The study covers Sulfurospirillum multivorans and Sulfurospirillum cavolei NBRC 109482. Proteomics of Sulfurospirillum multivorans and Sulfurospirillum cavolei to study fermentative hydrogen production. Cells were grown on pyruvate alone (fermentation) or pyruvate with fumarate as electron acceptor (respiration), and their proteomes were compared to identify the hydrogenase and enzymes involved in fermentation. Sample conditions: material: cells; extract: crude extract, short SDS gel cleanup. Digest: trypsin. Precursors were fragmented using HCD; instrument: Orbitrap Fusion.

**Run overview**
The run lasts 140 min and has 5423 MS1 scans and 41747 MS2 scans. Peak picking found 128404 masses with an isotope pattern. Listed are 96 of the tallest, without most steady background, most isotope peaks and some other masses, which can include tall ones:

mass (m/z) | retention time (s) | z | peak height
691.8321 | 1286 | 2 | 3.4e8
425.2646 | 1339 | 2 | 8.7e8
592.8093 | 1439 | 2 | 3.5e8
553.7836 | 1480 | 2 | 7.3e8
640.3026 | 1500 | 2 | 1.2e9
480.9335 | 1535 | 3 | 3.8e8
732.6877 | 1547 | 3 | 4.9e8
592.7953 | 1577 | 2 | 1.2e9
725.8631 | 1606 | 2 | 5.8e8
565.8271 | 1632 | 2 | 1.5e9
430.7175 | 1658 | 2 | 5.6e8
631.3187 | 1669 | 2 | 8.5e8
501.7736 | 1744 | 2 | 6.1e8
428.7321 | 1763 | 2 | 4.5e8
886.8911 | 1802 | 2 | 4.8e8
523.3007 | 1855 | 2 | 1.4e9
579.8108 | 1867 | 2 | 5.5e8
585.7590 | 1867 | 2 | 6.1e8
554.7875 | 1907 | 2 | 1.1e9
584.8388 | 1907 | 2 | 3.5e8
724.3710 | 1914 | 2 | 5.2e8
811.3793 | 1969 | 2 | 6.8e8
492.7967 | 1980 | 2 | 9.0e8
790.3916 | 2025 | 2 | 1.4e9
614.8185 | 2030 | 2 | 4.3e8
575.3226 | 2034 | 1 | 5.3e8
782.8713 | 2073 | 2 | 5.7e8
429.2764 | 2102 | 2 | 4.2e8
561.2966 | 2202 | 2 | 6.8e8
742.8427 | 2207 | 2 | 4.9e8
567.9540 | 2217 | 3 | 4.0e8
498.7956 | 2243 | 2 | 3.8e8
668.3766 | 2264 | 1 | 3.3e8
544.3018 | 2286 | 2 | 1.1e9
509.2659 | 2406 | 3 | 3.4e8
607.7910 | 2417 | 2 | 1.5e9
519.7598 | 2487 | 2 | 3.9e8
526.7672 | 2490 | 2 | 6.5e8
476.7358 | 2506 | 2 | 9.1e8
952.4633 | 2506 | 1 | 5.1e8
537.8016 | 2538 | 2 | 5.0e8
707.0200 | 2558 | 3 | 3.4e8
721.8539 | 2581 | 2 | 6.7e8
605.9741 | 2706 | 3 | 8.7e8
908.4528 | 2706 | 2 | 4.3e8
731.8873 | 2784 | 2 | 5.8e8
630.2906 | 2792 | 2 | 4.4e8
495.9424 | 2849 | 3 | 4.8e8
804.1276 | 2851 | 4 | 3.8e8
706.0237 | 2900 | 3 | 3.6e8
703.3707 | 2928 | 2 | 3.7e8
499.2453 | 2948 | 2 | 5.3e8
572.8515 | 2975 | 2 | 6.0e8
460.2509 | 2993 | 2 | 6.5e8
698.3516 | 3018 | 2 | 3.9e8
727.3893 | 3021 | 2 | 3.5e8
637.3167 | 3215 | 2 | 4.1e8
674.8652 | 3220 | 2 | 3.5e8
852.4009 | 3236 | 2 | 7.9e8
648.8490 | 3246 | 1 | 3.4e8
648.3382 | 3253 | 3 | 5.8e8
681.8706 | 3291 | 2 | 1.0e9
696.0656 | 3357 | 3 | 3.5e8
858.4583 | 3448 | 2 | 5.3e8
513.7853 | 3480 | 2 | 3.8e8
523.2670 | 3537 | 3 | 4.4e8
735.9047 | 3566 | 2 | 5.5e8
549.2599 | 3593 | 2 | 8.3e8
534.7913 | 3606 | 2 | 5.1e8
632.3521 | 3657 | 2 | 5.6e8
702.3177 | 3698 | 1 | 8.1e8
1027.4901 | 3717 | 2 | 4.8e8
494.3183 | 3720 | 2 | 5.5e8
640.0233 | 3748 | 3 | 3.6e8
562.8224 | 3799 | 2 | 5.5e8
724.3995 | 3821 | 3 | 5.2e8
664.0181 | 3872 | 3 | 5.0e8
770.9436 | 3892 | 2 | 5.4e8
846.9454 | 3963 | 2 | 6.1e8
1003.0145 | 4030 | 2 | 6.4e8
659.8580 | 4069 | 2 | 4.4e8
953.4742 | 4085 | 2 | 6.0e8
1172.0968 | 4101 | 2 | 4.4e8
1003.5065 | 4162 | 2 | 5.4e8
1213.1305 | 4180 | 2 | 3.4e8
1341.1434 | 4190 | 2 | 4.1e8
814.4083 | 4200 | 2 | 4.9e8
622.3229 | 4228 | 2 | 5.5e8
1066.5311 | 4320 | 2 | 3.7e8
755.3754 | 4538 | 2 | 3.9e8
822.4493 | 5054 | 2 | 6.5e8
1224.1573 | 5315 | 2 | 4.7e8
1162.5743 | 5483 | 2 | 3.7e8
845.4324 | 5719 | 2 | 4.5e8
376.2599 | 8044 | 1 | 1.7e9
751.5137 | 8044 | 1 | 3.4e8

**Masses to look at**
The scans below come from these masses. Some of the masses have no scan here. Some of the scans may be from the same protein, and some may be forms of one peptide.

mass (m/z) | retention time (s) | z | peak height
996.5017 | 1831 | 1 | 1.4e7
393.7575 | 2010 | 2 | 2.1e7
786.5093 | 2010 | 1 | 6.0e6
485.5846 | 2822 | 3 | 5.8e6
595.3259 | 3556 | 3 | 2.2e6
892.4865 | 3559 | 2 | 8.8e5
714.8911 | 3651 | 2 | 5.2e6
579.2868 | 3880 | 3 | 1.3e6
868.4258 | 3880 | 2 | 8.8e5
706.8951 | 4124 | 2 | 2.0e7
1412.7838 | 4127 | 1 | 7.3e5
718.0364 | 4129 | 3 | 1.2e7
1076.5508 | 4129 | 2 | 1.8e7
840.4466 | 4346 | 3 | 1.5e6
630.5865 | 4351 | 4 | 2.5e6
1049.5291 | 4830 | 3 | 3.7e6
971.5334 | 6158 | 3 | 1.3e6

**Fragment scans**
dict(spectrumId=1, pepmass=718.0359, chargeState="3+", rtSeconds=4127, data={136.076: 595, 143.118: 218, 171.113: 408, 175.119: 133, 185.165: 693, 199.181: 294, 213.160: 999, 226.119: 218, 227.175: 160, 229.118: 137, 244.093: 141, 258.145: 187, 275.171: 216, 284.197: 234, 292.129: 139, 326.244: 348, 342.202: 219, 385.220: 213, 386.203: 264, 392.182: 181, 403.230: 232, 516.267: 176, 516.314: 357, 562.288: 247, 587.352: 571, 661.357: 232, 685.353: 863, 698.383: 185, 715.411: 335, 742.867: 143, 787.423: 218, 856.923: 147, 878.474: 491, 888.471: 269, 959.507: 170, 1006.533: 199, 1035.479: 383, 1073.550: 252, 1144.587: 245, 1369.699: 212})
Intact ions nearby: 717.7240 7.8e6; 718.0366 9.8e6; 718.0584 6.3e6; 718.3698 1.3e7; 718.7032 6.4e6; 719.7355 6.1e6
Best match: VALYDVLNEEQYQALQQK 0.99
Protein: DNA-directed RNA polymerase subunit beta' (rpoC, A0AA86AKX5)
Fragment matches:
275.171  y2
403.230  y3
516.314  y4
587.352  y5
715.411  y6
878.474  y7
1006.533  y8
171.113  b2
284.197  b3
562.288  b5
661.357  b6
258.145  y2-NH3
385.220  y3-H2O
386.203  y3-NH3
698.383  y6-NH3
143.118  a2
185.165  internal VL-CO
213.160  internal VL
244.093  internal NE
292.129  internal QY
392.182  internal LYD
136.076  Y immonium

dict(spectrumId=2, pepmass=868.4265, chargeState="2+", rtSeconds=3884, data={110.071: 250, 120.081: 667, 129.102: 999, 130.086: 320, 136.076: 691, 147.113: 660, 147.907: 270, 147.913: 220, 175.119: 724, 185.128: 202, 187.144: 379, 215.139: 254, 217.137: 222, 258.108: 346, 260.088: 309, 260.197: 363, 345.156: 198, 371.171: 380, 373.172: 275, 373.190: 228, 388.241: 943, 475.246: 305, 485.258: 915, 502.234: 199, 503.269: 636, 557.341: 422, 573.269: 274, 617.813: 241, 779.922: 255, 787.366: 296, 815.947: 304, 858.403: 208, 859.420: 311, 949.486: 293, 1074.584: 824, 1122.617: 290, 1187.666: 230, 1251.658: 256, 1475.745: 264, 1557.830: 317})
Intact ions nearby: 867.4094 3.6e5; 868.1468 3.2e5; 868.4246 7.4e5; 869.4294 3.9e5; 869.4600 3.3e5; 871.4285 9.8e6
Best match: MLQEAVDALFDN[+0.9840]GRR 0.99
Protein: DNA-directed RNA polymerase subunit beta' (rpoC, A0AA86AKX5)
Fragment matches:
175.119  y1
388.241  y3
503.269  y4
949.486  y8
475.246  y8 2+
617.813  y11 2+
373.190  b3
502.234  b4
573.269  b5
787.366  b7
858.403  b8
485.258  y4-H2O
217.137  a2
859.420  precursor-H2O 2+
120.081  F immonium

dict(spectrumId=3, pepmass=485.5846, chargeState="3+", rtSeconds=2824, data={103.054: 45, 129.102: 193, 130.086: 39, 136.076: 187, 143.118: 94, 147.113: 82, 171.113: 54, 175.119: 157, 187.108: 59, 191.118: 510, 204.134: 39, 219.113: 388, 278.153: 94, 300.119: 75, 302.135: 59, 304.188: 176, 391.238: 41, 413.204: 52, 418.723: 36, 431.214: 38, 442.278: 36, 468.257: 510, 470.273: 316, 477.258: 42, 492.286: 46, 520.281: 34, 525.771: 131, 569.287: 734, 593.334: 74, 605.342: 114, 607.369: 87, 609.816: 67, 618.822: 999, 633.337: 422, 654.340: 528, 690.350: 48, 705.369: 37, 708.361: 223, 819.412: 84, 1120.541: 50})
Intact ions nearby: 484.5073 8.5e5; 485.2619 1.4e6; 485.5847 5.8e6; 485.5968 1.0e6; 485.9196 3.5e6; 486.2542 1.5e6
Best match: FAVSDVNDLYRR 0.99
Protein: DNA-directed RNA polymerase subunit beta' (rpoC, A0AA86AKX5)
Fragment matches:
175.119  y1
607.369  y4
304.188  y4 2+
418.723  y6 2+
468.257  y7 2+
525.771  y8 2+
569.287  y9 2+
618.822  y10 2+
654.340  y11 2+
219.113  b2
477.258  y3-NH3
705.369  y5-NH3
819.412  y6-NH3
1120.541  y9-NH3
609.816  y10-H2O 2+
191.118  a2
143.118  internal AV-CO
171.113  internal AV
187.108  internal VS
302.135  internal VSD
136.076  Y immonium

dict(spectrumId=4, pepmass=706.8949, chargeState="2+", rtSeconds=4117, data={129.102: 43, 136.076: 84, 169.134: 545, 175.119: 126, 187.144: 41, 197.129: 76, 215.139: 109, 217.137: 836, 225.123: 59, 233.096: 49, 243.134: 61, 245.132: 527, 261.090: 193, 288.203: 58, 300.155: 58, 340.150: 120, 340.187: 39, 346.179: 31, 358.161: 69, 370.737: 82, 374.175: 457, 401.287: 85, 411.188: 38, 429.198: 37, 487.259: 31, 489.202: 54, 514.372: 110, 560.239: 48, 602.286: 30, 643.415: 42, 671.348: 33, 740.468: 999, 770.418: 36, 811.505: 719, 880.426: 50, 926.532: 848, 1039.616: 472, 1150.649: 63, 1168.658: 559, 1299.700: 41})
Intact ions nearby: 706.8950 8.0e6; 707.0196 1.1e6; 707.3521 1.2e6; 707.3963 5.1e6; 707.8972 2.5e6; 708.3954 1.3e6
Best match: LMELDAPEIIIR 0.99
Protein: DNA-directed RNA polymerase subunit beta' (rpoC, A0AA86AKX5)
Fragment matches:
175.119  y1
288.203  y2
401.287  y3
514.372  y4
643.415  y5
740.468  y6
370.737  y6 2+
811.505  y7
926.532  y8
1039.616  y9
1168.658  y10
1299.700  y11
245.132  b2
374.175  b3
487.259  b4
602.286  b5
1150.649  y10-H2O
217.137  a2
346.179  a3
215.139  internal EL-CO
225.123  internal EL-H2O
233.096  internal ME-CO
243.134  internal EL
261.090  internal ME
300.155  internal LDA
340.150  internal ELD-H2O
340.187  internal PEI
358.161  internal ELD
429.198  internal ELDA
489.202  internal MELD

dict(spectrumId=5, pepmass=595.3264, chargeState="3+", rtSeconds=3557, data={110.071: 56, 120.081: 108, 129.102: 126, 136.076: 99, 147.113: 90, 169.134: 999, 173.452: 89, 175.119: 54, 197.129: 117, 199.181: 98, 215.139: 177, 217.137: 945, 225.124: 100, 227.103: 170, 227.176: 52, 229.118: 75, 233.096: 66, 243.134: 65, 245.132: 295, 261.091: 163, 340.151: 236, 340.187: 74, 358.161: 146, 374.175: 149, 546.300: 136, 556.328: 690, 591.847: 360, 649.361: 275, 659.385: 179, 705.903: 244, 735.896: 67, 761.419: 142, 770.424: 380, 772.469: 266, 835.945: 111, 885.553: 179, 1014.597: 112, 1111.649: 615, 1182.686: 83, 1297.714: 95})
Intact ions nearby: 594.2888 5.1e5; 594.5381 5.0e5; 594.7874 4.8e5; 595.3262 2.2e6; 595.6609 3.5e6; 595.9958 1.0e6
Against scan 4, the neutral mass is about 371.18 Da heavier. Recurring here: scan 4's b2 and b3. Shifted by that mass: that scan's y1 to 546.300 (y4 here), y2 to 659.385 (y5 here), y3 to 772.469 (y6 here), y4 to 885.553 (y7 here), y5 to 1014.597 (y8 here).
Best match: LMELDAPEIIIRNEK 0.99
Protein: DNA-directed RNA polymerase subunit beta' (rpoC, A0AA86AKX5)
Fragment matches:
147.113  y1
546.300  y4
659.385  y5
772.469  y6
885.553  y7
1014.597  y8
1111.649  y9
556.328  y9 2+
1182.686  y10
591.847  y10 2+
1297.714  y11
649.361  y11 2+
705.903  y12 2+
770.424  y13 2+
835.945  y14 2+
245.132  b2
374.175  b3
129.102  y1-H2O
761.419  y13-H2O 2+
217.137  a2
199.181  internal II-CO
215.139  internal EL-CO
225.124  internal EL-H2O
227.103  internal PE
227.176  internal II
229.118  internal LD
233.096  internal ME-CO
243.134  internal EL
261.091  internal ME
340.151  internal ELD-H2O
340.187  internal PEI
358.161  internal ELD

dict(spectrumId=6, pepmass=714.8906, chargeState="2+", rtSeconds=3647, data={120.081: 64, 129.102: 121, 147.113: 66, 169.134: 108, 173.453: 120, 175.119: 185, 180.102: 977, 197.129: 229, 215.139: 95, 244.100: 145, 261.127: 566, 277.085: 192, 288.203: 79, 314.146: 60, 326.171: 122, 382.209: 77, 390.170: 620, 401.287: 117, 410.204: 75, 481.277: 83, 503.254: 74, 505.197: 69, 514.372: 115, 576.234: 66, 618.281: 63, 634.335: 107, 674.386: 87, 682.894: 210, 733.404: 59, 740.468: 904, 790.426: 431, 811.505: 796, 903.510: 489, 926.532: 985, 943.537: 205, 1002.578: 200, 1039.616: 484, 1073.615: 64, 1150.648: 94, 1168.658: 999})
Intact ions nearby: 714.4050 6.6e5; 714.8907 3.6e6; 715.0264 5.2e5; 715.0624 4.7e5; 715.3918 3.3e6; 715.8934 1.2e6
Compared with scan 4, the neutral mass is about 15.99 Da heavier. Recurring here: that scan's y2, y3, y4, y6, y7, y8, y9 and y10. Moved by the same mass: that scan's b2 to 261.127, b3 to 390.170, b4 to 503.254, b5 to 618.281.
Best match: LM[+15.9949]ELDAPEIIIR 0.99
Protein: DNA-directed RNA polymerase subunit beta' (rpoC, A0AA86AKX5)
Fragment matches:
175.119  y1
288.203  y2
401.287  y3
514.372  y4
740.468  y6
811.505  y7
926.532  y8
1039.616  y9
1168.658  y10
261.127  b2
390.170  b3
503.254  b4
618.281  b5
1150.648  y10-H2O
197.129  b2-CH4SO
326.171  b3-CH4SO
682.894  precursor-CH4SO 2+
277.085  internal M[+15.9949]E
505.197  internal M[+15.9949]ELD
Another precursor seems to contribute: LGANAVLGVSMAVAR, 2+, precursor 714.90. Ions: y6 634.335, y7 733.404, y8 790.426, y9 903.510, y10 1002.578, y11 1073.615

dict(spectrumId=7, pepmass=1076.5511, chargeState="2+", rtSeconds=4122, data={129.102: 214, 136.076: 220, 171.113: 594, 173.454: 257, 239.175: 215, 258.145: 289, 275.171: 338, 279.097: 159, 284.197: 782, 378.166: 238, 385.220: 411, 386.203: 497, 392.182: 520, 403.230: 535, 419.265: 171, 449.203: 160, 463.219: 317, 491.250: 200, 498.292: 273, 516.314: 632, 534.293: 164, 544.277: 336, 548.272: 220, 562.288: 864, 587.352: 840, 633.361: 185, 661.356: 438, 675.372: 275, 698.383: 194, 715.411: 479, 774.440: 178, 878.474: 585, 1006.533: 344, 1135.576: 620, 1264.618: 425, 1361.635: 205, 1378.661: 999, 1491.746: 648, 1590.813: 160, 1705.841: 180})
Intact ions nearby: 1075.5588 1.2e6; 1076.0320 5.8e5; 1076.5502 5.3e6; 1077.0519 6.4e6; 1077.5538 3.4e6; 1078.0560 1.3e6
Same neutral mass as scan 1, in a different charge state and at about the same time. Shared peaks include scan 1's b6, y2, y3, y4, y5, y6, y7 and y8.
Best match: VALYDVLNEEQYQALQQK 0.99
Protein: DNA-directed RNA polymerase subunit beta' (rpoC, A0AA86AKX5)
Fragment matches:
275.171  y2
403.230  y3
516.314  y4
587.352  y5
715.411  y6
878.474  y7
1006.533  y8
1135.576  y9
1264.618  y10
1378.661  y11
1491.746  y12
1590.813  y13
1705.841  y14
171.113  b2
284.197  b3
562.288  b5
661.356  b6
774.440  b7
129.102  y1-H2O
258.145  y2-NH3
385.220  y3-H2O
386.203  y3-NH3
698.383  y6-NH3
1361.635  y11-NH3
544.277  b5-H2O
534.293  a5
633.361  a6
279.097  internal YD
378.166  internal YDV
392.182  internal LYD
463.219  internal ALYD
491.250  internal LYDV
136.076  Y immonium

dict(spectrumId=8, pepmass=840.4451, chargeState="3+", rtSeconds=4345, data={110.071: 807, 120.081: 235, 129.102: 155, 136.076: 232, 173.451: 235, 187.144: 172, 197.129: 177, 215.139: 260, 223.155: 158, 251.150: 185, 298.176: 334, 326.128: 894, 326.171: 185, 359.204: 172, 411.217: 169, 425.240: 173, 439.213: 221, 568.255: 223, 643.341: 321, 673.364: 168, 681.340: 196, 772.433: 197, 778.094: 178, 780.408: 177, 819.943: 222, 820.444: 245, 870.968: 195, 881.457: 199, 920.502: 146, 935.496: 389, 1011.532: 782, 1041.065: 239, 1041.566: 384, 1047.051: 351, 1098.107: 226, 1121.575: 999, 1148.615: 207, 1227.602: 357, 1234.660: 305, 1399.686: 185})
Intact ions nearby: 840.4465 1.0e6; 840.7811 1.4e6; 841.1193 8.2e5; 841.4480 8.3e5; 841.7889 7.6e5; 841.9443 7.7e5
Best match: MGHIELVTPVAHIWYVNSLPSR 0.99
Protein: DNA-directed RNA polymerase subunit beta' (rpoC, A0AA86AKX5)
Fragment matches:
359.204  y3
673.364  y6
772.433  y7
935.496  y8
1121.575  y9
1234.660  y10
819.943  y14 2+
1041.065  y18 2+
326.128  b3
439.213  b4
568.255  b5
681.340  b6
780.408  b7
881.457  b8
1148.615  b11
643.341  b12 2+
411.217  a4
197.129  internal PV
223.155  internal HI-CO
251.150  internal HI
298.176  internal VTP
110.071  H immonium
136.076  Y immonium
820.444  y14 2+ 13C
1041.566  y18 2+ 13C

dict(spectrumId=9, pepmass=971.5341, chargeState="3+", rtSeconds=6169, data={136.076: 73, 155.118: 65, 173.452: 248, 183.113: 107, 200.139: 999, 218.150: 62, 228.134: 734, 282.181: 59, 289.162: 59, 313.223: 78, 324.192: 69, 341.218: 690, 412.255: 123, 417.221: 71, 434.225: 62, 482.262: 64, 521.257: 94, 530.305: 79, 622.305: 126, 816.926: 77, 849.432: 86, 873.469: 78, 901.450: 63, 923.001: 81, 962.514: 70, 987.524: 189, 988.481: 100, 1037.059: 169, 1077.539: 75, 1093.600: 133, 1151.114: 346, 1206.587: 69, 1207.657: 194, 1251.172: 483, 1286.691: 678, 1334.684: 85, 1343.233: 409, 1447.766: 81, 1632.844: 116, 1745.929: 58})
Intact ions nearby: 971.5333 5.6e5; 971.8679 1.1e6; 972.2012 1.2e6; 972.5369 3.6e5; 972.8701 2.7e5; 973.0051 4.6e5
Best match: NLLASLDLVEVLGQLKEDINLTSSEAK 0.99
Protein: DNA-directed RNA polymerase subunit beta' (rpoC, A0AA86AKX5)
Fragment matches:
218.150  y2
434.225  y4
521.257  y5
622.305  y6
849.432  y8
962.514  y9
1077.539  y10
1206.587  y11
1334.684  y12
1447.766  y13
1632.844  y15
816.926  y15 2+
1745.929  y16
873.469  y16 2+
923.001  y17 2+
987.524  y18 2+
1037.059  y19 2+
1093.600  y20 2+
1151.114  y21 2+
1207.657  y22 2+
1251.172  y23 2+
1286.691  y24 2+
1343.233  y25 2+
228.134  b2
341.218  b3
412.255  b4
324.192  b3-NH3
482.262  b5-NH3
200.139  a2
313.223  a3

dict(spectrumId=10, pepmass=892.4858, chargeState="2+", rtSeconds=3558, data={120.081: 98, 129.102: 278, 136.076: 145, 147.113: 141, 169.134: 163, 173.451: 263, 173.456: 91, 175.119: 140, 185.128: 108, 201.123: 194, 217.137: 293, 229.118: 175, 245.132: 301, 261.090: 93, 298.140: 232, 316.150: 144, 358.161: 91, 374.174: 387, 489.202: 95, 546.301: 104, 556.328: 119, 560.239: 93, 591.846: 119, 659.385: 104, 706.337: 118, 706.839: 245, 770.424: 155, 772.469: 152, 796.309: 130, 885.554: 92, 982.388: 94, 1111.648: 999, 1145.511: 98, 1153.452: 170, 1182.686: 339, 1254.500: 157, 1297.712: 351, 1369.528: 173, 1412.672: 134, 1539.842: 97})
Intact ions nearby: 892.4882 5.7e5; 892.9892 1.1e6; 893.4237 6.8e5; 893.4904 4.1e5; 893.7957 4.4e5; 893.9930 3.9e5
The same neutral mass as scan 5, at another charge and at about the same time. Recurring here: that scan's y6, y7, y9, y9 2+, y10, y10 2+, y11 and y13 2+.
Best match: LMELDAPEIIIRNEK 0.99
Protein: DNA-directed RNA polymerase subunit beta' (rpoC, A0AA86AKX5)
Fragment matches:
147.113  y1
546.301  y4
659.385  y5
772.469  y6
885.554  y7
1111.648  y9
556.328  y9 2+
1182.686  y10
591.846  y10 2+
1297.712  y11
1539.842  y13
770.424  y13 2+
245.132  b2
374.174  b3
129.102  y1-H2O
217.137  a2
201.123  internal LD-CO
229.118  internal LD
261.090  internal ME
298.140  internal APE
358.161  internal ELD
489.202  internal MELD

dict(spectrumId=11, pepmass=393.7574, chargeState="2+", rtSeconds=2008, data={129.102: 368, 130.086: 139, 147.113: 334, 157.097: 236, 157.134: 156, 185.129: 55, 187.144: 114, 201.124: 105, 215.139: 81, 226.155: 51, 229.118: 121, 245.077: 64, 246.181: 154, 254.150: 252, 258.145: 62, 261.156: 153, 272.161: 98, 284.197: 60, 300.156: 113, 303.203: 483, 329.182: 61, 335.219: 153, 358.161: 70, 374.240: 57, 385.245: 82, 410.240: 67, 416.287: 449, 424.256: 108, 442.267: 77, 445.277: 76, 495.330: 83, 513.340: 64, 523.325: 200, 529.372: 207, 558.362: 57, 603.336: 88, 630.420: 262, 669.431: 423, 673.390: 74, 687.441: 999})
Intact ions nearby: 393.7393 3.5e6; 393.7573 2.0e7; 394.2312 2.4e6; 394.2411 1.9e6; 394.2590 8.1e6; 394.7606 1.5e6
Best match: VGTLLGVK 0.99
Protein: DNA-directed RNA polymerase subunit beta' (rpoC, A0AA86AKX5)
Fragment matches:
147.113  y1
246.181  y2
303.203  y3
416.287  y4
529.372  y5
630.420  y6
687.441  y7
157.097  b2
258.145  b3
130.086  y1-NH3
669.431  y7-H2O
335.219  y7-H2O 2+
523.325  b6-H2O
129.102  a2
385.245  precursor-NH3 2+
187.144  internal TL-CO
215.139  internal TL
254.150  internal GTL-H2O
272.161  internal GTL
284.197  internal LLG
Another precursor seems to contribute: IDIAINK, 2+, precursor 393.74. Ions: b2 229.118, y2 261.156, y3 374.240, y4 445.277, y5 558.362, y6 673.390

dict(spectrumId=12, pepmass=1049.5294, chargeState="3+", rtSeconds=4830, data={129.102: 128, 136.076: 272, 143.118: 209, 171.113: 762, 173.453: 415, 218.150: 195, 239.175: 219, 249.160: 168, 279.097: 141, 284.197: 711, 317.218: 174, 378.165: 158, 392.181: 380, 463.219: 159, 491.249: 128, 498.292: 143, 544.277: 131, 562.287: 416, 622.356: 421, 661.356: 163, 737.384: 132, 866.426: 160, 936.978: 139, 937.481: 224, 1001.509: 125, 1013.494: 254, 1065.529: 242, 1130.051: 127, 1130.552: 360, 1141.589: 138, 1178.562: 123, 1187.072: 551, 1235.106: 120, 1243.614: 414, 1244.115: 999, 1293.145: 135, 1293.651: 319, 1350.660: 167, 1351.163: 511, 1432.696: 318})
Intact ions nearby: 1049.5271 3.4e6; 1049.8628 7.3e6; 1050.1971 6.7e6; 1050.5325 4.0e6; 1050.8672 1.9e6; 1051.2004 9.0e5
Relative to scan 7, this peptide measures about 994.48 Da heavier. Shared peaks include scan 7's b2, b3, b5 and b6.
Best match: VALYDVLNEEQYQALQQKFEDTGFVAK 0.99
Protein: DNA-directed RNA polymerase subunit beta' (rpoC, A0AA86AKX5)
Fragment matches:
218.150  y2
317.218  y3
622.356  y6
737.384  y7
866.426  y8
1013.494  y9
1141.589  y10
936.978  y16 2+
1065.529  y18 2+
1130.051  y19 2+
1187.072  y20 2+
1243.614  y21 2+
1293.145  y22 2+
1350.660  y23 2+
171.113  b2
284.197  b3
562.287  b5
661.356  b6
129.102  y1-H2O
1178.562  y20-NH3 2+
1235.106  y21-NH3 2+
544.277  b5-H2O
143.118  a2
279.097  internal YD
378.165  internal YDV
392.181  internal LYD
463.219  internal ALYD
491.249  internal LYDV
136.076  Y immonium
937.481  y16 2+ 13C
1244.115  y21 2+ 13C
1293.651  y22 2+ 13C
1351.163  y23 2+ 13C

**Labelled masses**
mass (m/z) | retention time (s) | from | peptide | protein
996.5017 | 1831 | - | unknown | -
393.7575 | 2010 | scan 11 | VGTLLGVK | rpoC
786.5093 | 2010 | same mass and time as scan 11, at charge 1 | VGTLLGVK | rpoC
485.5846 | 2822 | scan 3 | FAVSDVNDLYRR | rpoC
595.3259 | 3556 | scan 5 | LMELDAPEIIIRNEK | rpoC
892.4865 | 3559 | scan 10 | LMELDAPEIIIRNEK | rpoC
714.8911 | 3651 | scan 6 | LM[+15.9949]ELDAPEIIIR | rpoC
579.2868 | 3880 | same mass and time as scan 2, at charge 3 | MLQEAVDALFDN[+0.9840]GRR | rpoC
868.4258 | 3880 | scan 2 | MLQEAVDALFDN[+0.9840]GRR | rpoC
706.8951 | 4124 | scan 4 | LMELDAPEIIIR | rpoC
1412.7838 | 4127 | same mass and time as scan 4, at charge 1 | LMELDAPEIIIR | rpoC
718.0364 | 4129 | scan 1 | VALYDVLNEEQYQALQQK | rpoC
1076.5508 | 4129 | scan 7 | VALYDVLNEEQYQALQQK | rpoC
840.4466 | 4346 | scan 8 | MGHIELVTPVAHIWYVNSLPSR | rpoC
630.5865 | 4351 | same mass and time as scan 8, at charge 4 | MGHIELVTPVAHIWYVNSLPSR | rpoC
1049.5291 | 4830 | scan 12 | VALYDVLNEEQYQALQQKFEDTGFVAK | rpoC
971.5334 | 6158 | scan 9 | NLLASLDLVEVLGQLKEDINLTSSEAK | rpoC

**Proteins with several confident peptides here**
- Scans 1, 2, 3, 4, 5, 6, 7, 8, 9, 10, 11 and 12: 9 peptides of DNA-directed RNA polymerase subunit beta' (rpoC, A0AA86AKX5). These scans cover residues 103-132, 163-189, 197-223, 270-281, 292-306 and 308-322 of its 1508 residues.